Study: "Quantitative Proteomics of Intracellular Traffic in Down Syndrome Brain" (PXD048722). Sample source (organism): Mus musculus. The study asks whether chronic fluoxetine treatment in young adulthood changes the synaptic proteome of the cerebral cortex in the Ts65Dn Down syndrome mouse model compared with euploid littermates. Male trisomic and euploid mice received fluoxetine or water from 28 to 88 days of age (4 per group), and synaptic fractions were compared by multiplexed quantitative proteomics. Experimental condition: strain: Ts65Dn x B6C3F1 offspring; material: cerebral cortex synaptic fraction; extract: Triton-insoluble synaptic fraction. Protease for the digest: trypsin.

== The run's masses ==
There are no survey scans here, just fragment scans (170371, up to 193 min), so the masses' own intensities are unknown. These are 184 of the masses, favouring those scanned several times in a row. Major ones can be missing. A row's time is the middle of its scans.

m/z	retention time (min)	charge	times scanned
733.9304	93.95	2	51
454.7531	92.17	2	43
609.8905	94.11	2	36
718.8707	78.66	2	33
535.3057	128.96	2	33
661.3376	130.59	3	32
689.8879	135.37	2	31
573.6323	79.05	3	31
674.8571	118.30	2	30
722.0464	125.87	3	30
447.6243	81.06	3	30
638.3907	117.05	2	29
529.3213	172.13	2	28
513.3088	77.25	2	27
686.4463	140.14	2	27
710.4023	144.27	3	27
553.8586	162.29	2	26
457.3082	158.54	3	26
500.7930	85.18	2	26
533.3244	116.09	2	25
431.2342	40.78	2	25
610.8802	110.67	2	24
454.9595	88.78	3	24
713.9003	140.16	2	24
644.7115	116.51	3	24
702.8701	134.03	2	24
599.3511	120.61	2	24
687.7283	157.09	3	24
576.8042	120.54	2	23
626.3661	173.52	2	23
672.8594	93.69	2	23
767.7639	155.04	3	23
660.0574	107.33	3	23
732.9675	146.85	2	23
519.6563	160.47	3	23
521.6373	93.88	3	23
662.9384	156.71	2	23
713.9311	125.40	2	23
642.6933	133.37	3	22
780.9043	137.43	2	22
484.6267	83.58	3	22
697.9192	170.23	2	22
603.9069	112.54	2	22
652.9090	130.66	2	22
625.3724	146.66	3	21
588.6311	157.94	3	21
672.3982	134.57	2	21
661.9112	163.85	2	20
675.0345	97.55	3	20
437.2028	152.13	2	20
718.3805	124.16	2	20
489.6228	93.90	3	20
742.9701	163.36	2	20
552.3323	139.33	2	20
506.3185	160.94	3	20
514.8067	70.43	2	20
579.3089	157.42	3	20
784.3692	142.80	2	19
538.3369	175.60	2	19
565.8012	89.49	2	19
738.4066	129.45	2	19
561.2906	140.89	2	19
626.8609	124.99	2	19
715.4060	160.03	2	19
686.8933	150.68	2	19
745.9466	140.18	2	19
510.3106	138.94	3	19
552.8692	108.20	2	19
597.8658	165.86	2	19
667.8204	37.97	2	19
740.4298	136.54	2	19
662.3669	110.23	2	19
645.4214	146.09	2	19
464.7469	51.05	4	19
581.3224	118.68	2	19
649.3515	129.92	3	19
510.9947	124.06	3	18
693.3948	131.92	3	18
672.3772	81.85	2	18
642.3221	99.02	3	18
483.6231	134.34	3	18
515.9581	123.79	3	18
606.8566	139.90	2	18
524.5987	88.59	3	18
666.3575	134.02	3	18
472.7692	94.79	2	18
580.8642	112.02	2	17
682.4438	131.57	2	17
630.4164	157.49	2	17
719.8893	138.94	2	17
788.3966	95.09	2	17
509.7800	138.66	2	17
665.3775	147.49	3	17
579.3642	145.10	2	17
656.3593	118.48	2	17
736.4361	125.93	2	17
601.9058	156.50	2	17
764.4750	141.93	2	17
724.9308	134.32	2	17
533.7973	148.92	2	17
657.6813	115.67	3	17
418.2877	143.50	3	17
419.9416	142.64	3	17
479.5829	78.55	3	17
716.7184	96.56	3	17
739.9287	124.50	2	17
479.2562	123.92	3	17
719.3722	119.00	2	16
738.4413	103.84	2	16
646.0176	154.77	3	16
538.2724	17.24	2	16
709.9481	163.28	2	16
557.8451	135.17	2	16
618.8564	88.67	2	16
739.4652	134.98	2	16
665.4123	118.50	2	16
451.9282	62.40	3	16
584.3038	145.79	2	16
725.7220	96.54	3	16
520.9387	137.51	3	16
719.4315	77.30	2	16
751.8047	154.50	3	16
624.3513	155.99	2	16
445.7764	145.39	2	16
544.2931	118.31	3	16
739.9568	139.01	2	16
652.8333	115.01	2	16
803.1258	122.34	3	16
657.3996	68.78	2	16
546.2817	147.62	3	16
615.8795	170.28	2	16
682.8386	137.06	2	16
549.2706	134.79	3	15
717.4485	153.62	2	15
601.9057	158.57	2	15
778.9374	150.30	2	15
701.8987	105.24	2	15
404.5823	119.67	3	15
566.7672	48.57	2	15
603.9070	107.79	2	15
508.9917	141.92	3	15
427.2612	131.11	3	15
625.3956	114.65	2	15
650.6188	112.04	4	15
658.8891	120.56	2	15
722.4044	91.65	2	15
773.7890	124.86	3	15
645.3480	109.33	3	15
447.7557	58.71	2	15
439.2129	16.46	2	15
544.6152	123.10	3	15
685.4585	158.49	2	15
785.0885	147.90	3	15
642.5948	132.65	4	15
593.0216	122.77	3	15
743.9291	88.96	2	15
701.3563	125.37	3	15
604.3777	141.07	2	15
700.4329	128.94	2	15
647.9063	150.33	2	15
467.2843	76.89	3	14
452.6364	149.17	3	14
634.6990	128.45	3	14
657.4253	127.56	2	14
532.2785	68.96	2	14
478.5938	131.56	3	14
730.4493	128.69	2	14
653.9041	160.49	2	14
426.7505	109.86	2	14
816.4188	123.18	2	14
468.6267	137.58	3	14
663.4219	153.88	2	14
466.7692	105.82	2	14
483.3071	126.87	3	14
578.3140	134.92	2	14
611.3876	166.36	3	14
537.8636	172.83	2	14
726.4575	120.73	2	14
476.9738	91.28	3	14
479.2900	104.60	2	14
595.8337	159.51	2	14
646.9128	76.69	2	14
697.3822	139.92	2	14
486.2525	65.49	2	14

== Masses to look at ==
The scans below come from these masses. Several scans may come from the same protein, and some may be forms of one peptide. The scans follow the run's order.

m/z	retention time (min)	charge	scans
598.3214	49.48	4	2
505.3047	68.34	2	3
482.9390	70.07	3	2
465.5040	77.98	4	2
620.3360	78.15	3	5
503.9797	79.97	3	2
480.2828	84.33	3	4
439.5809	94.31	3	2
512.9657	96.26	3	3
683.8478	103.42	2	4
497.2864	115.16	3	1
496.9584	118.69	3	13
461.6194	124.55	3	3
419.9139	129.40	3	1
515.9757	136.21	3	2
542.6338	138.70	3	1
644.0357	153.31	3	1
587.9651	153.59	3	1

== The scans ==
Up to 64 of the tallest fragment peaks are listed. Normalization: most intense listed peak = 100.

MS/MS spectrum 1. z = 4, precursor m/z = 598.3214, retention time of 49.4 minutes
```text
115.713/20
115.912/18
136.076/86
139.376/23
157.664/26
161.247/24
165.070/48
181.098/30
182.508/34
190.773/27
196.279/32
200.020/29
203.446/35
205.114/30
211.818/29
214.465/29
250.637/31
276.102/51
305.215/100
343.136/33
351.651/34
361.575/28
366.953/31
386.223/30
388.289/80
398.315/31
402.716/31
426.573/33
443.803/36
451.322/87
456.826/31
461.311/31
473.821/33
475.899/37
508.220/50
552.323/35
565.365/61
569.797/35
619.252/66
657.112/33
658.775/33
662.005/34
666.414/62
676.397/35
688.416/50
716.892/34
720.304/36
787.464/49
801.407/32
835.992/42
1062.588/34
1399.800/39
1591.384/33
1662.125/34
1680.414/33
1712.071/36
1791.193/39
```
Putative IDs:
* M(+15.99)QTNQTPPTYNK(+304.21)TNK(+304.21) (0.99)
From: V-type proton ATPase 116 kDa subunit a 1 (Atp6v0a1, Q9Z1G4)
Assignments: imm(Y) = 136.076, b2 = 276.102, tag ion = 305.215, y1 = 451.322, y2 = 565.365, b5 = 619.252, y3 = 666.414, y6++ = 688.416, b6 = 720.304, y8++ = 787.464, y9++ = 835.992

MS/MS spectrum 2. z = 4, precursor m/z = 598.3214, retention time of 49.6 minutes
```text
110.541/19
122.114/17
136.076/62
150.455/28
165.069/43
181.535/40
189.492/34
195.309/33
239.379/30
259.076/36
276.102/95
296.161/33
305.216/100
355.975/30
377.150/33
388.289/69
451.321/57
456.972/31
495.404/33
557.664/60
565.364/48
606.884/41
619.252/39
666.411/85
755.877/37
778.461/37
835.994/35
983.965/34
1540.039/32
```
The same precursor as scan 1 and at about the same time. The peaks in common include scan 1's b2, b5, y1, y2, y3 and y9++.
Putative IDs:
* M(+15.99)QTNQTPPTYNK(+304.21)TNK(+304.21) (0.99)
From: V-type proton ATPase 116 kDa subunit a 1 (Atp6v0a1, Q9Z1G4)
Assignments: imm(Y) = 136.076, b2-NH3 = 259.076, b2 = 276.102, internal TPP = 296.161, tag ion = 305.216, b3 = 377.150, y1 = 451.321, y9+++ = 557.664, y2 = 565.364, y5++ = 606.884, b5 = 619.252, y3 = 666.411, y8-H2O++ = 778.461, y9++ = 835.994

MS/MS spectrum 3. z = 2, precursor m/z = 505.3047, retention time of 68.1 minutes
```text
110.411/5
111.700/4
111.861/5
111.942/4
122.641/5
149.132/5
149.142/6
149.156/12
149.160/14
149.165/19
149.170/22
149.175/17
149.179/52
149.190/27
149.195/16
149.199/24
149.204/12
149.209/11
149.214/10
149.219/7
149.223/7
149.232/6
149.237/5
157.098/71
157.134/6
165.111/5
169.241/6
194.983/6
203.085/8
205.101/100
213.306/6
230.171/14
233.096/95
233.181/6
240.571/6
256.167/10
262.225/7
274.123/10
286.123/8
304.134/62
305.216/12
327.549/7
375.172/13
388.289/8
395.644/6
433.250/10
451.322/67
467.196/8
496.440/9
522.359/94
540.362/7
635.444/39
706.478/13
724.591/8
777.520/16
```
Putative IDs:
* TMAALAK(+304.21) (0.98)
From: cAMP-dependent protein kinase type I-alpha regulatory subunit (Prkar1a, Q9DBC7)
Assignments: internal MA = 203.085, a2 = 205.101, b2 = 233.096, internal AAL = 256.167, internal MAA = 274.123, b3-H2O = 286.123, b3 = 304.134, tag ion = 305.216, b4 = 375.172, y1 = 451.322, y2 = 522.359, y3 = 635.444, y4 = 706.478, y5 = 777.520

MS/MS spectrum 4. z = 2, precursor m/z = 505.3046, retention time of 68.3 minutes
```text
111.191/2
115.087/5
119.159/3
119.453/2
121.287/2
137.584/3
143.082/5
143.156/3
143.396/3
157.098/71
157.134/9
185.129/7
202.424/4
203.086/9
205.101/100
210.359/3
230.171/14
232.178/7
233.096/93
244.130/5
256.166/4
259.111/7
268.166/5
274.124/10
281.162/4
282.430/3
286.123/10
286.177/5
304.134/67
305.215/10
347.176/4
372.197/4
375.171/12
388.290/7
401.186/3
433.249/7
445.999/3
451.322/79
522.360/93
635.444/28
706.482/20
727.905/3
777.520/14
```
The same precursor as scan 3 and at about the same time. The peaks in common include that scan's b2, b3, b4, y1, y2, y3, y4 and y5.
Putative IDs:
* TMAALAK(+304.21) (0.98)
From: cAMP-dependent protein kinase type I-alpha regulatory subunit (Prkar1a, Q9DBC7)
Assignments: internal AA-CO = 115.087, internal AA = 143.082, internal AL-CO = 157.134, internal AL = 185.129, internal MA = 203.086, a2 = 205.101, b2 = 233.096, internal AAL = 256.166, internal MAA = 274.124, b3-H2O = 286.123, b3 = 304.134, tag ion = 305.215, a4 = 347.176, b4 = 375.171, y1 = 451.322, y2 = 522.360, y3 = 635.444, y4 = 706.482, y5 = 777.520

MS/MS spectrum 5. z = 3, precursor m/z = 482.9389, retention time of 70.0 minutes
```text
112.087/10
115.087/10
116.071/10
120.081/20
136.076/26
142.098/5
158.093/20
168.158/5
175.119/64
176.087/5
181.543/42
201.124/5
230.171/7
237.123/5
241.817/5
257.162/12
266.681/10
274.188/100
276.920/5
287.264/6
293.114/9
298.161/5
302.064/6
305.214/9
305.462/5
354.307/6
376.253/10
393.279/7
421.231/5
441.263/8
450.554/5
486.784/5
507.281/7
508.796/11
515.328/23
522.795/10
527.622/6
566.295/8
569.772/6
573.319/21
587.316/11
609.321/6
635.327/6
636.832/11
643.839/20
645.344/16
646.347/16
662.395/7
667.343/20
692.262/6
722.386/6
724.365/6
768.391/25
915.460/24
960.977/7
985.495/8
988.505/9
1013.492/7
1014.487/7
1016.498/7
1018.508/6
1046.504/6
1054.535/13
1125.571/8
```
Putative IDs:
* (+304.21)-ARFTTYEVR (0.99)
From: Sorting nexin-12 (Snx12, O70493)
Assignments: imm(R-NH3) = 112.087, imm(F) = 120.081, imm(Y) = 136.076, y1-NH3 = 158.093, y1 = 175.119, y2-NH3 = 257.162, b2++ = 266.681, y2 = 274.188, internal YE = 293.114, tag ion = 305.214, b1 = 376.253, b5++ = 441.263, b2-NH3 = 515.328, b6++ = 522.795, y4 = 566.295, b7++ = 587.316, b3-NH3 = 662.395, y5 = 667.343, y6 = 768.391, y7 = 915.460, y8-NH3 = 1054.535

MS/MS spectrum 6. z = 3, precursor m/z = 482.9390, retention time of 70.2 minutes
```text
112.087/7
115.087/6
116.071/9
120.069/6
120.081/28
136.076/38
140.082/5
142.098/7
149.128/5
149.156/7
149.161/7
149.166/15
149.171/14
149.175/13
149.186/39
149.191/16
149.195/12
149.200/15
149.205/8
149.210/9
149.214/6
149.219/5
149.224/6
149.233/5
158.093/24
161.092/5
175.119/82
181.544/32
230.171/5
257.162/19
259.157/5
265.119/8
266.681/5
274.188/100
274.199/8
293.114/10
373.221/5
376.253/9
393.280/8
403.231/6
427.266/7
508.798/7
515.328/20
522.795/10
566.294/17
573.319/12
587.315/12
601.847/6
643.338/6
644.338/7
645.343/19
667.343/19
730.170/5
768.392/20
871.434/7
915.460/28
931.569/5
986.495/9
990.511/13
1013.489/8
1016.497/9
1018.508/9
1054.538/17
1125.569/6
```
Same precursor as scan 5 and at about the same time. Shared peaks include that scan's b6++, b7++, y1, y2, y4, y5, y6 and y7.
Putative IDs:
* (+304.21)-ARFTTYEVR (0.99)
From: Sorting nexin-12 (Snx12, O70493)
Assignments: imm(R-NH3) = 112.087, imm(F) = 120.081, imm(Y) = 136.076, y1-NH3 = 158.093, y1 = 175.119, y2-NH3 = 257.162, internal TY = 265.119, b2++ = 266.681, y2 = 274.188, internal YE = 293.114, b1 = 376.253, y3 = 403.231, b2-NH3 = 515.328, b6++ = 522.795, y4 = 566.294, b7++ = 587.315, y5 = 667.343, y6 = 768.392, y7 = 915.460, y8-NH3 = 1054.538

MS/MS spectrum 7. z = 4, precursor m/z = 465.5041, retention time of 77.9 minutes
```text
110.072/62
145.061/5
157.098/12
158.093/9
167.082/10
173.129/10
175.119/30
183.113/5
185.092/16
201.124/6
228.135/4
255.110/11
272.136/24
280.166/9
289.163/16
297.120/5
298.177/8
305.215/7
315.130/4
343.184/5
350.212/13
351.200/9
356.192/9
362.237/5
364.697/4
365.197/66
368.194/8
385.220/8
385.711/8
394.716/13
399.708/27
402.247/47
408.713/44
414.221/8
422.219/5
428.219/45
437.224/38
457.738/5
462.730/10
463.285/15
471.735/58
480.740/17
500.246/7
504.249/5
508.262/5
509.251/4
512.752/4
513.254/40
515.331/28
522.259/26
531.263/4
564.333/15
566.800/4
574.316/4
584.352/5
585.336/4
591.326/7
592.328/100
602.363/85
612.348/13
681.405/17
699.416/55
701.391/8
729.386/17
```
Putative IDs:
* (+304.21)-GTEHSGSTVPSILNR (0.99)
From: V-type proton ATPase 116 kDa subunit a 1 (Atp6v0a1, Q9Z1G4)
Assignments: imm(H) = 110.072, internal SG = 145.061, internal PS-CO = 157.098, y1-NH3 = 158.093, internal PS-H2O = 167.082, internal TV-CO = 173.129, y1 = 175.119, internal TV-H2O = 183.113, internal PS = 185.092, internal TV = 201.124, internal LN = 228.135, y2-NH3 = 272.136, internal TVP-H2O = 280.166, y2 = 289.163, internal TVP = 298.177, tag ion = 305.215, y6++ = 350.212, b4-H2O++ = 356.192, b1 = 362.237, b4++ = 365.197, y3-NH3 = 385.220, b5-H2O++ = 399.708, y3 = 402.247, b5++ = 408.713, b6-H2O++ = 428.219, b6++ = 437.224, b2 = 463.285, b7-H2O++ = 471.735, b7++ = 480.740, y4 = 515.331, b8-H2O++ = 522.259, b8++ = 531.263, a3 = 564.333, b3-H2O = 574.316, y5-H2O = 584.352, y5-NH3 = 585.336, b3 = 592.328, y5 = 602.363, y6-H2O = 681.405, y6 = 699.416, a4 = 701.391, b4 = 729.386

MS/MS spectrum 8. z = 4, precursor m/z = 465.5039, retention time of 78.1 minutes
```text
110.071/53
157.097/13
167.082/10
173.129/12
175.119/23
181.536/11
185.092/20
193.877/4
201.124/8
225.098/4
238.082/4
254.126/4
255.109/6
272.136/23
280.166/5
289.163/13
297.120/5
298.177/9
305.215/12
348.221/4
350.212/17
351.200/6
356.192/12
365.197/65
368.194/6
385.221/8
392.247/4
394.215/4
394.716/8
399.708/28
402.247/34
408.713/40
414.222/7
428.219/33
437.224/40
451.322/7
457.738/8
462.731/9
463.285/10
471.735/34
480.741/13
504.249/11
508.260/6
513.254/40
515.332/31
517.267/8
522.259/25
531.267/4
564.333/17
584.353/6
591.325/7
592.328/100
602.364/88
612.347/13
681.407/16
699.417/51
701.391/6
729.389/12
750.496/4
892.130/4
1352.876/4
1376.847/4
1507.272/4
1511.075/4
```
Same precursor as scan 7 and at about the same time. Shared peaks include scan 7's b8++, y1, y2, y3, y4, y5, y6 and y6++.
Putative IDs:
* (+304.21)-GTEHSGSTVPSILNR (0.99)
From: V-type proton ATPase 116 kDa subunit a 1 (Atp6v0a1, Q9Z1G4)
Assignments: imm(H) = 110.071, internal PS-CO = 157.097, internal PS-H2O = 167.082, internal TV-CO = 173.129, y1 = 175.119, internal PS = 185.092, internal TV = 201.124, internal HS = 225.098, y2-NH3 = 272.136, internal TVP-H2O = 280.166, y2 = 289.163, internal TVP = 298.177, tag ion = 305.215, y6++ = 350.212, b4-H2O++ = 356.192, b4++ = 365.197, y3-NH3 = 385.221, b5-H2O++ = 399.708, y3 = 402.247, b5++ = 408.713, b6-H2O++ = 428.219, b6++ = 437.224, b2 = 463.285, b7-H2O++ = 471.735, b7++ = 480.741, y4 = 515.332, b8-H2O++ = 522.259, b8++ = 531.267, a3 = 564.333, y5-H2O = 584.353, b3 = 592.328, y5 = 602.364, y6-H2O = 681.407, y6 = 699.417, a4 = 701.391, b4 = 729.389

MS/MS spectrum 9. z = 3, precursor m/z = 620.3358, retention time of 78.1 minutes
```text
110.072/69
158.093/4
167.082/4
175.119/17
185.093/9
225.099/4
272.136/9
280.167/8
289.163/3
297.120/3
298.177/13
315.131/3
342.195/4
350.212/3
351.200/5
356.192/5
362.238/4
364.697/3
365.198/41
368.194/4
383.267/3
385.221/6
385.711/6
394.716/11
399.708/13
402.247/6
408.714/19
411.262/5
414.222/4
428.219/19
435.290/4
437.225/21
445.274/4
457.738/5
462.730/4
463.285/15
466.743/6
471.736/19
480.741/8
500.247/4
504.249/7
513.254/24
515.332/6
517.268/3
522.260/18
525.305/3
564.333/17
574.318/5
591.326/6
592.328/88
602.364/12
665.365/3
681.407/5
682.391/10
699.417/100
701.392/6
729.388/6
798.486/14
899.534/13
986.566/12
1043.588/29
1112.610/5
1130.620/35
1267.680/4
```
Same neutral mass as scan 8, in a different charge state and at about the same time. Shared peaks include that scan's b7++, y1, y2, y3, y4, y5, y6 and y6++.
Putative IDs:
* (+304.21)-GTEHSGSTVPSILNR (0.99)
From: V-type proton ATPase 116 kDa subunit a 1 (Atp6v0a1, Q9Z1G4)
Assignments: imm(H) = 110.072, y1-NH3 = 158.093, internal PS-H2O = 167.082, y1 = 175.119, internal PS = 185.093, internal HS = 225.099, y2-NH3 = 272.136, internal TVP-H2O = 280.167, y2 = 289.163, internal TVP = 298.177, y6++ = 350.212, b4-H2O++ = 356.192, b1 = 362.238, b4++ = 365.198, y3-NH3 = 385.221, b5-H2O++ = 399.708, y3 = 402.247, b5++ = 408.714, internal PSIL = 411.262, b6-H2O++ = 428.219, a2 = 435.290, b6++ = 437.225, b2-H2O = 445.274, b2 = 463.285, b7-H2O++ = 471.736, b7++ = 480.741, y4 = 515.332, b8-H2O++ = 522.260, internal PSILN = 525.305, a3 = 564.333, b3-H2O = 574.318, b3 = 592.328, y5 = 602.364, y6-H2O = 681.407, y6-NH3 = 682.391, y6 = 699.417, a4 = 701.392, b4 = 729.388, y7 = 798.486, y8 = 899.534, y9 = 986.566, y10 = 1043.588, y11-H2O = 1112.610, y11 = 1130.620, y12 = 1267.680

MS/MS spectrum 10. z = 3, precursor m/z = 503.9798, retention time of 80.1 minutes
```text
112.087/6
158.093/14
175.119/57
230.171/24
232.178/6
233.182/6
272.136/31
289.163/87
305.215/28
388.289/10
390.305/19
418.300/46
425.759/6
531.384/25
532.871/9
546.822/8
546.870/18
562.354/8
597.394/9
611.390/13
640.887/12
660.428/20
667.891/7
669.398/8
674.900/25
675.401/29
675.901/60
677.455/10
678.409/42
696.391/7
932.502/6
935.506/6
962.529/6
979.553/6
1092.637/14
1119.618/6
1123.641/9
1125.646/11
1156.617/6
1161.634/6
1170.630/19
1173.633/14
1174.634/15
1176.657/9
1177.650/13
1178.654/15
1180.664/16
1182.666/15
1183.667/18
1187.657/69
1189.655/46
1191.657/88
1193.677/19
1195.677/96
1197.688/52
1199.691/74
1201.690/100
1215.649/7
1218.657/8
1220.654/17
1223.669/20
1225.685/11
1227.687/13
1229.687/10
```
Putative IDs:
* (+304.21)-LLEK(+304.21)ENR (0.99)
From: Gamma-aminobutyric acid type B receptor subunit 1 (Gabbr1, Q9WV18)
Assignments: imm(R-NH3) = 112.087, y1-NH3 = 158.093, y1 = 175.119, y2-NH3 = 272.136, y2 = 289.163, tag ion = 305.215, a1 = 390.305, b1 = 418.300, y4++ = 425.759, b2 = 531.384, y6++ = 546.822, b4++ = 546.870, b5++ = 611.390, b3 = 660.428, y5-NH3 = 962.529, y5 = 979.553, y6 = 1092.637

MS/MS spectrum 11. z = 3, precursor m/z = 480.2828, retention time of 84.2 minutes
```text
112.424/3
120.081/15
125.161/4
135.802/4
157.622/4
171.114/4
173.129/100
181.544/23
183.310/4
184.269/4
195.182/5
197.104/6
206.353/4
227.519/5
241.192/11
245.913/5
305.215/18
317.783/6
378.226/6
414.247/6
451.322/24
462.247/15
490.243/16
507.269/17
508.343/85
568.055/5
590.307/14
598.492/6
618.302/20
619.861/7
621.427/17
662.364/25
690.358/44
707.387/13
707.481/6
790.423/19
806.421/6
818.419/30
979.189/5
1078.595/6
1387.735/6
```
Putative IDs:
* SLGRFEQLGK(+304.21) (0.99)
From: Fibronectin type III and SPRY domain-containing protein 1 (Fsd1, Q7TPM6)
Assignments: imm(F) = 120.081, internal LG = 171.114, a2 = 173.129, tag ion = 305.215, b4 = 414.247, y1 = 451.322, internal GRFE = 490.243, y2 = 508.343, y8++ = 619.861, y3 = 621.427, a6 = 662.364, b6 = 690.358, a7 = 790.423, b7 = 818.419

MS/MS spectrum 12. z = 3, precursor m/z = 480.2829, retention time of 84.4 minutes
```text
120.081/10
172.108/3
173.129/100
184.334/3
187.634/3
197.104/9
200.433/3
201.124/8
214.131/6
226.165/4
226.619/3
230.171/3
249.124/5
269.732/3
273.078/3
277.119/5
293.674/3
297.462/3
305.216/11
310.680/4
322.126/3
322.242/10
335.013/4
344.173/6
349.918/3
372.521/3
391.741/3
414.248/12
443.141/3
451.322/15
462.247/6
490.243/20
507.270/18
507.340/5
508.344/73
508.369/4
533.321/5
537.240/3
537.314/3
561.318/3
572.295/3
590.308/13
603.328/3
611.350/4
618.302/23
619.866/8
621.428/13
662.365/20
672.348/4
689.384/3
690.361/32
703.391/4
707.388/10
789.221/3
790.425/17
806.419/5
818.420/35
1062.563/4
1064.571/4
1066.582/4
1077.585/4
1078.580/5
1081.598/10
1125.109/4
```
The same precursor as scan 11 and at about the same time. Shared peaks include scan 11's b4, b6, b7, y1, y2, y3 and y8++.
Putative IDs:
* SLGRFEQLGK(+304.21) (0.99)
From: Fibronectin type III and SPRY domain-containing protein 1 (Fsd1, Q7TPM6)
Assignments: imm(F) = 120.081, a2 = 173.129, b2 = 201.124, internal GR = 214.131, y1++ = 226.165, internal FE-CO = 249.124, internal FE = 277.119, tag ion = 305.216, b4 = 414.248, y1 = 451.322, internal GRFE = 490.243, y2 = 508.344, a5 = 533.321, b5 = 561.318, y8-NH3++ = 611.350, y8++ = 619.866, y3 = 621.428, a6 = 662.365, b6-H2O = 672.348, b6 = 690.361, a7 = 790.425, b7 = 818.420

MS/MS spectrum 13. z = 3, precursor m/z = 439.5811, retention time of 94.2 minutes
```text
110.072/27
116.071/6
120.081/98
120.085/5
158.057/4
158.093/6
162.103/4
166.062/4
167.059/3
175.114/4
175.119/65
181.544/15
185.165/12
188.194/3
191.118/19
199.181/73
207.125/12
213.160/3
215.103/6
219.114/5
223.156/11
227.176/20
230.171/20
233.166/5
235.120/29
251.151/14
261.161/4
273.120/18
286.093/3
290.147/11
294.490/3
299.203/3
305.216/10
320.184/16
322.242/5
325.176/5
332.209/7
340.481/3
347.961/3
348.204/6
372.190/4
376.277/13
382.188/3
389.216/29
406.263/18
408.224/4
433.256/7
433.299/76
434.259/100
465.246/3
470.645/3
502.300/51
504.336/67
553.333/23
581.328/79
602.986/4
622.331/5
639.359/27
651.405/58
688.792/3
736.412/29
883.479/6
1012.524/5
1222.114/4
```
Putative IDs:
* (+304.21)-EFPHLVDR (0.99)
From: Dedicator of cytokinesis protein 1 (Dock1, Q8BUR4)
Assignments: imm(H) = 110.072, imm(F) = 120.081, y1-NH3 = 158.093, y1 = 175.119, internal LV-CO = 185.165, internal PH-CO = 207.125, internal LV = 213.160, internal VD = 215.103, internal HL-CO = 223.156, internal PH = 235.120, internal HL = 251.151, y2-NH3 = 273.120, y2 = 290.147, tag ion = 305.216, y5++ = 320.184, internal PHL = 348.204, y3-NH3 = 372.190, internal FPH = 382.188, y3 = 389.216, a1 = 406.263, b4++ = 408.224, b1 = 434.259, internal HLVD = 465.246, y4 = 502.300, a2 = 553.333, b2 = 581.328, y5-NH3 = 622.331, y5 = 639.359, y6 = 736.412, y7 = 883.479

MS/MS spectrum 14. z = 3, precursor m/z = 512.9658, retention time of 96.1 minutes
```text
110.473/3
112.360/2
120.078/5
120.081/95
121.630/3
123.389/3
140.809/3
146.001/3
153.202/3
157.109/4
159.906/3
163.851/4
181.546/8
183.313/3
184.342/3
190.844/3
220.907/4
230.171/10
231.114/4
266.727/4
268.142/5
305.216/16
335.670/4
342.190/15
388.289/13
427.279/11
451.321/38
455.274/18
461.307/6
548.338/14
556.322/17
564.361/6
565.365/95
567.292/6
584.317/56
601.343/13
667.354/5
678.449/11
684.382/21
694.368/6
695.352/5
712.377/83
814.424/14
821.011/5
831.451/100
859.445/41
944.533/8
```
Putative IDs:
* RQGLEQFINK(+304.21) (0.99)
From: Sorting nexin-12 (Snx12, O70493)
Assignments: imm(F) = 120.081, b2-NH3 = 268.142, tag ion = 305.216, b3 = 342.190, a4 = 427.279, y1 = 451.321, b4 = 455.274, y2-NH3 = 548.338, a5 = 556.322, y2 = 565.365, b5-NH3 = 567.292, b5 = 584.317, y3 = 678.449, a6 = 684.382, b6-H2O = 694.368, b6-NH3 = 695.352, b6 = 712.377, a7 = 831.451, b7 = 859.445

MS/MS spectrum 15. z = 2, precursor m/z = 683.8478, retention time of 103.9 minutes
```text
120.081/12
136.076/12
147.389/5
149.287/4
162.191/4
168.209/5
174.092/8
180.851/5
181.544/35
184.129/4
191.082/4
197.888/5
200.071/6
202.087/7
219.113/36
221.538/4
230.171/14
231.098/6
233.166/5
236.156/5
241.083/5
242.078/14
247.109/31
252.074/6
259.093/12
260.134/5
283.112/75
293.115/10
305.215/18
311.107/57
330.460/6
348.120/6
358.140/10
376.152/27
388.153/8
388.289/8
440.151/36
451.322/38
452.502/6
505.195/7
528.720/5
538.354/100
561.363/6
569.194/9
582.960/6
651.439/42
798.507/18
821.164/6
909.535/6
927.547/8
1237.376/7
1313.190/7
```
Putative IDs:
* M(+15.99)YEEFLSK(+304.21) (0.99)
From: cAMP-dependent protein kinase type I-alpha regulatory subunit (Prkar1a, Q9DBC7) (or a close relative)
Assignments: imm(F) = 120.081, imm(Y) = 136.076, internal EE-CO = 231.098, internal EE-H2O = 241.083, b2-CH4SO = 247.109, internal EE = 259.093, a2 = 283.112, internal YE = 293.115, tag ion = 305.215, b2 = 311.107, b3-CH4SO = 376.152, b3 = 440.151, y1 = 451.322, b4-CH4SO = 505.195, y2 = 538.354, b4 = 569.194, y3 = 651.439, y4 = 798.507, y5-H2O = 909.535, y5 = 927.547

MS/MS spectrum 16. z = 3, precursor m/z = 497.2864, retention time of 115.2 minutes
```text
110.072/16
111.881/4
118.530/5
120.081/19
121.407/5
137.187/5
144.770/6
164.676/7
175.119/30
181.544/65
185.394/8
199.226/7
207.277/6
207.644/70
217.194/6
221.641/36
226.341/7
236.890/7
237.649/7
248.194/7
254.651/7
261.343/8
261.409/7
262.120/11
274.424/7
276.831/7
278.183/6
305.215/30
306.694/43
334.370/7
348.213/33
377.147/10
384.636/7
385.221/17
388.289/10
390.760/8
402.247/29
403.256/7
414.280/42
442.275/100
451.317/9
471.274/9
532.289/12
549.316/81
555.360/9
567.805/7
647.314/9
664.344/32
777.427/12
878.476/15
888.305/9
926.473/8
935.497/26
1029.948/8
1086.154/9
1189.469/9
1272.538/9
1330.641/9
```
Putative IDs:
* (+304.21)-HLGTLN(+0.98)FGGIR (0.99)
From: V-type proton ATPase 116 kDa subunit a 1 (Atp6v0a1, Q9Z1G4)
Assignments: imm(H) = 110.072, imm(F) = 120.081, y1 = 175.119, b1++ = 221.641, internal FGG = 262.120, b2++ = 278.183, tag ion = 305.215, b3++ = 306.694, b4-H2O++ = 348.213, internal N(+0.98)FGG = 377.147, y4-NH3 = 385.221, y4 = 402.247, a1 = 414.280, b1 = 442.275, b6++ = 471.274, y5-NH3 = 532.289, y5 = 549.316, b2 = 555.360, y6-NH3 = 647.314, y6 = 664.344, y7 = 777.427, y8 = 878.476, y9 = 935.497

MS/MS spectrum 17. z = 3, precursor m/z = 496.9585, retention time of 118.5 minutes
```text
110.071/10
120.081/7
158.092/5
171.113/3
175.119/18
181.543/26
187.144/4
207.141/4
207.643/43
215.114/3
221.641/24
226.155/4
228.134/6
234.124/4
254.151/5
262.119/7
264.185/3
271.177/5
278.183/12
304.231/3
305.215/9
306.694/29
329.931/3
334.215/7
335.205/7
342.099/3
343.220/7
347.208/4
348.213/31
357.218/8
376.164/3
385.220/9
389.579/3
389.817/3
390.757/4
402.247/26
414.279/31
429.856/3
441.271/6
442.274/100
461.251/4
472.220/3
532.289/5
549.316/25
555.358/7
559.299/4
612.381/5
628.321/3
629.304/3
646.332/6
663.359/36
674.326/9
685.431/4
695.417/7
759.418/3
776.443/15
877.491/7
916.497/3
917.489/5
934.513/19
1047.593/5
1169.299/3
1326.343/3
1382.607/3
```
Relative to scan 16, this peptide measures about 0.98 Da lighter. The peaks in common include scan 16's b1, b1++, b2, b2++, b3++, y1, y4 and y5. Shifted by that mass: that scan's y6 to 663.359, y7 to 776.443, y8 to 877.491, y9 to 934.513.
Putative IDs:
* (+304.21)-HLGTLNFGGIR (0.99)
From: V-type proton ATPase 116 kDa subunit a 1 (Atp6v0a1, Q9Z1G4)
Assignments: imm(H) = 110.071, imm(F) = 120.081, y1-NH3 = 158.092, internal LG = 171.113, y1 = 175.119, b1++ = 221.641, internal LN = 228.134, internal NF-CO = 234.124, internal NF = 262.119, y2-NH3 = 271.177, b2++ = 278.183, tag ion = 305.215, b3++ = 306.694, b4-H2O++ = 348.213, b4++ = 357.218, internal NFGG = 376.164, y4-NH3 = 385.220, y4 = 402.247, a1 = 414.279, b1 = 442.274, y5-NH3 = 532.289, y5 = 549.316, b2 = 555.358, b3 = 612.381, y6-NH3 = 646.332, y6 = 663.359, b4-H2O = 695.417, y7-NH3 = 759.418, y7 = 776.443, y8 = 877.491, y9-H2O = 916.497, y9-NH3 = 917.489, y9 = 934.513, y10 = 1047.593

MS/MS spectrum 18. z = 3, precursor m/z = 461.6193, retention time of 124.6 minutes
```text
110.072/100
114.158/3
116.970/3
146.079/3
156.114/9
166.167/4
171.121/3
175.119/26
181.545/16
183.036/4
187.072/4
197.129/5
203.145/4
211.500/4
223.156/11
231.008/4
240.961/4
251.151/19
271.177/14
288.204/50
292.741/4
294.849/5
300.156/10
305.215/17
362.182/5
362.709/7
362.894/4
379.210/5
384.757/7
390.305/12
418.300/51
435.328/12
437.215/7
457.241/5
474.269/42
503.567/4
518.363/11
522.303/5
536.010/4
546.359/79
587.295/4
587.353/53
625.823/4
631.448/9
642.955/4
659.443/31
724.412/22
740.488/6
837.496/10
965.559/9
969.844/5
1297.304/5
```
Putative IDs:
* (+304.21)-LQLHLGEIR (0.99)
From: Coiled-coil domain-containing protein 85A (Ccdc85a, Q5SP85)
Assignments: imm(H) = 110.072, y1 = 175.119, internal GE = 187.072, internal LH-CO = 223.156, internal LH = 251.151, y2-NH3 = 271.177, y2 = 288.204, internal LGE = 300.156, tag ion = 305.215, y6++ = 362.709, internal QLH = 379.210, a1 = 390.305, b1 = 418.300, internal HLGE = 437.215, y4-NH3 = 457.241, y4 = 474.269, a2 = 518.363, b2 = 546.359, y5 = 587.353, a3 = 631.448, b3 = 659.443, y6 = 724.412, y7 = 837.496, y8 = 965.559

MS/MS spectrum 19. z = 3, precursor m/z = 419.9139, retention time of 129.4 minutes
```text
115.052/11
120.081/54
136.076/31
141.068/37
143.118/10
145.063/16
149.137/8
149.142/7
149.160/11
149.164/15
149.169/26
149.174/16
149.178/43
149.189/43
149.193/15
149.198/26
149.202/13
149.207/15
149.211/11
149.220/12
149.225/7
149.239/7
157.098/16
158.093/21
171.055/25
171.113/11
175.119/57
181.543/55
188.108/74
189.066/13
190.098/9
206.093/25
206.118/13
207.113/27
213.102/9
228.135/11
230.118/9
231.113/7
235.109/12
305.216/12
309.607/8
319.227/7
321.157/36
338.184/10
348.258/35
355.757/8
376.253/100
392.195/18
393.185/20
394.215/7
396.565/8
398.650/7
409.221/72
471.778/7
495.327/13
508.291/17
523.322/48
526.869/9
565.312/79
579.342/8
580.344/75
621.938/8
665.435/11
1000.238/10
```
Putative IDs:
* (+304.21)-AFGLGVAYR (0.99)
From: Fibronectin type III and SPRY domain-containing protein 1 (Fsd1, Q7TPM6)
Assignments: imm(F) = 120.081, imm(Y) = 136.076, internal GL-CO = 143.118, internal GV = 157.098, y1-NH3 = 158.093, internal GL = 171.113, y1 = 175.119, internal AY-CO = 207.113, internal GLG = 228.135, internal AY = 235.109, tag ion = 305.216, y2-NH3 = 321.157, y2 = 338.184, a1 = 348.258, b1 = 376.253, y3-NH3 = 392.195, y3 = 409.221, a2 = 495.327, y4 = 508.291, b2 = 523.322, y5 = 565.312, b3 = 580.344

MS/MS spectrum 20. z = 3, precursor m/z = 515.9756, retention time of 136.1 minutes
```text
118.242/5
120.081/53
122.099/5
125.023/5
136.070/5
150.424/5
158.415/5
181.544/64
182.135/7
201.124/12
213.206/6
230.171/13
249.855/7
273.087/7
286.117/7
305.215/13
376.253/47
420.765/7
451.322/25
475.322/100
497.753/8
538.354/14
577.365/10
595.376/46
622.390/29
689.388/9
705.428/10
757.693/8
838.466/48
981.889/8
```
Putative IDs:
* (+304.21)-AVFTDLGSK(+304.21) (0.99)
From: Dedicator of cytokinesis protein 1 (Dock1, Q8BUR4)
Assignments: imm(F) = 120.081, tag ion = 305.215, b1 = 376.253, y1 = 451.322, b2 = 475.322, y2 = 538.354, y3-H2O = 577.365, y3 = 595.376, b3 = 622.390, b4-H2O = 705.428, b5 = 838.466

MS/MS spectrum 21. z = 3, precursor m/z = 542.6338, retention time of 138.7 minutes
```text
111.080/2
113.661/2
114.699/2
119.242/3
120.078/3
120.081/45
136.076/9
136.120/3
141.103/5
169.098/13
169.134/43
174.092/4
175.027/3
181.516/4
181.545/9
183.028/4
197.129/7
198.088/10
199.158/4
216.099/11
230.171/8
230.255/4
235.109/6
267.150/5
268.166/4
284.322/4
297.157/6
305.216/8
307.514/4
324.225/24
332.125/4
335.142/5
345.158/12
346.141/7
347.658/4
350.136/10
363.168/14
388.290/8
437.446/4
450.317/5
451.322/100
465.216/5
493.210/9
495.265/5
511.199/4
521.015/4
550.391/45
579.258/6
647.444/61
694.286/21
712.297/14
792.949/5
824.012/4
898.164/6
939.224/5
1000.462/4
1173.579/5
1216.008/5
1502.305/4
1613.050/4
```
Putative IDs:
* QSFFSDPAVPVK(+304.21) (0.99)
From: Gamma-aminobutyric acid type B receptor subunit 1 (Gabbr1, Q9WV18)
Assignments: imm(F) = 120.081, internal PA-CO = 141.103, internal PA = 169.098, internal VP-CO = 169.134, internal VP = 197.129, b2-H2O = 198.088, b2 = 216.099, internal SF = 235.109, internal PAV = 268.166, tag ion = 305.216, y3++ = 324.225, internal FSD-H2O = 332.125, b3-H2O = 345.158, b3-NH3 = 346.141, internal FSD = 350.136, b3 = 363.168, y1 = 451.322, b4-NH3 = 493.210, y2 = 550.391, b5-H2O = 579.258, y3 = 647.444, b6-H2O = 694.286, b6 = 712.297

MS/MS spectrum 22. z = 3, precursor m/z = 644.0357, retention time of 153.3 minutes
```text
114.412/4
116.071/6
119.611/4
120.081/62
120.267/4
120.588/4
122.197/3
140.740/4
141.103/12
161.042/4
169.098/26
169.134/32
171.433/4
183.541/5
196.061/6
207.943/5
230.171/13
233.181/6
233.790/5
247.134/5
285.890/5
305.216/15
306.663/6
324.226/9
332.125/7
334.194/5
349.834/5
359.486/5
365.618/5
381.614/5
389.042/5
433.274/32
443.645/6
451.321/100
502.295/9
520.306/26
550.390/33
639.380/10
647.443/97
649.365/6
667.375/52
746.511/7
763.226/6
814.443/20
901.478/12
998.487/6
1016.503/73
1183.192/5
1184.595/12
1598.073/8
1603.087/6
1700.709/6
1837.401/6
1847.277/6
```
Compared with scan 21, this peptide measures about 304.21 Da heavier. The peaks in common include that scan's y1, y2, y3 and y3++. Moved by the same mass: that scan's b2 to 520.306, b3 to 667.375, b6 to 1016.503.
Putative IDs:
* (+304.21)-QSFFSDPAVPVK(+304.21) (0.99)
From: Gamma-aminobutyric acid type B receptor subunit 1 (Gabbr1, Q9WV18)
Assignments: imm(F) = 120.081, internal PA-CO = 141.103, internal PA = 169.098, tag ion = 305.216, y3++ = 324.226, b1 = 433.274, y1 = 451.321, b2-H2O = 502.295, b2 = 520.306, y2 = 550.390, a3 = 639.380, y3 = 647.443, b3-H2O = 649.365, b3 = 667.375, y4 = 746.511, b4 = 814.443, b5 = 901.478, b6-H2O = 998.487, b6 = 1016.503, b8 = 1184.595

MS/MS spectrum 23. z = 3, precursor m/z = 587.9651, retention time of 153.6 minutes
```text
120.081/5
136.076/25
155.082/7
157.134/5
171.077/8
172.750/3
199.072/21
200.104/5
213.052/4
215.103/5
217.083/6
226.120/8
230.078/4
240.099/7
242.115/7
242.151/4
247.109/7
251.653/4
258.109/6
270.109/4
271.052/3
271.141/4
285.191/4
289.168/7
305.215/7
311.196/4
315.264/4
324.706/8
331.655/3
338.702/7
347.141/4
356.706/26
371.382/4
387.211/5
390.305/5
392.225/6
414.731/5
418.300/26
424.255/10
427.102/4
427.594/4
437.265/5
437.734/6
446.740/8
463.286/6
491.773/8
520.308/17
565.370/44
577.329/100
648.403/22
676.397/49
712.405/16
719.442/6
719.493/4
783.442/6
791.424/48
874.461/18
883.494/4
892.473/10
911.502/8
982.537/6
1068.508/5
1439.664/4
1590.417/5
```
Putative IDs:
* (+304.21)-LFM(+15.99)AQALQEYNN (0.99)
From: Eukaryotic translation initiation factor 3 subunit H (Eif3h, Q91WK2)
Assignments: imm(F) = 120.081, imm(Y) = 136.076, y2-NH3 = 230.078, internal AQA = 271.141, tag ion = 305.215, internal M(+15.99)AQ = 347.141, a1 = 390.305, b1 = 418.300, b2 = 565.370, b3-CH4SO = 648.403, b3 = 712.405, b4-CH4SO = 719.442, b4 = 783.442, b5 = 911.502, b6 = 982.537

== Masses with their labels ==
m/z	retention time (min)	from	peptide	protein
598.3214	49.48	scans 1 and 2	M(+15.99)QTNQTPPTYNK(+304.21)TNK(+304.21)	Atp6v0a1
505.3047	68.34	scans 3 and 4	TMAALAK(+304.21)	Prkar1a
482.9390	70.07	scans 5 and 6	(+304.21)-ARFTTYEVR	Snx12
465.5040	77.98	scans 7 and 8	(+304.21)-GTEHSGSTVPSILNR	Atp6v0a1
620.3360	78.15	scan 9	(+304.21)-GTEHSGSTVPSILNR	Atp6v0a1
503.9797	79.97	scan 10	(+304.21)-LLEK(+304.21)ENR	Gabbr1
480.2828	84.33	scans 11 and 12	SLGRFEQLGK(+304.21)	Fsd1
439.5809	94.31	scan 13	(+304.21)-EFPHLVDR	Dock1
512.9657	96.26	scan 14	RQGLEQFINK(+304.21)	Snx12
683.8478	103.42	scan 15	M(+15.99)YEEFLSK(+304.21)	Prkar1a (or a close relative)
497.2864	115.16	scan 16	(+304.21)-HLGTLN(+0.98)FGGIR	Atp6v0a1
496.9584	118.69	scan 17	(+304.21)-HLGTLNFGGIR	Atp6v0a1
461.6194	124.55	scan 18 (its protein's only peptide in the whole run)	(+304.21)-LQLHLGEIR	Ccdc85a (rests on one peptide)
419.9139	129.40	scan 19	(+304.21)-AFGLGVAYR	Fsd1
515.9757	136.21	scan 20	(+304.21)-AVFTDLGSK(+304.21)	Dock1
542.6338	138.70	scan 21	QSFFSDPAVPVK(+304.21)	Gabbr1
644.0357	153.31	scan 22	(+304.21)-QSFFSDPAVPVK(+304.21)	Gabbr1
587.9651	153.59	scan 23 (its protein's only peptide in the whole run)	(+304.21)-LFM(+15.99)AQALQEYNN	Eif3h (rests on one peptide)

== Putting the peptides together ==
- Scans 1, 2, 7, 8, 9, 16 and 17: 3 peptides of V-type proton ATPase 116 kDa subunit a 1 (Atp6v0a1, Q9Z1G4). These scans cover residues 347-376 and 675-685 of its 839 residues.
- Scans 3, 4 and 15: 2 peptides of cAMP-dependent protein kinase type I-alpha regulatory subunit (Prkar1a, Q9DBC7). These scans cover residues 124-130 and 245-252 of its 381 residues. 1 of the peptides could also come from a close relative.
- Scans 5, 6 and 14: 2 peptides of Sorting nexin-12 (Snx12, O70493). These scans cover residues 45-53 and 119-128 of its 165 residues.
- Scans 10, 21 and 22: 2 peptides of Gamma-aminobutyric acid type B receptor subunit 1 (Gabbr1, Q9WV18). These scans cover residues 340-351 and 889-895 of its 960 residues.
- Scans 11, 12 and 19: 2 peptides of Fibronectin type III and SPRY domain-containing protein 1 (Fsd1, Q7TPM6). These scans cover residues 368-386 of its 496 residues.
- Scans 13 and 20: 2 peptides of Dedicator of cytokinesis protein 1 (Dock1, Q8BUR4). These scans cover residues 280-288 and 398-405 of its 1865 residues.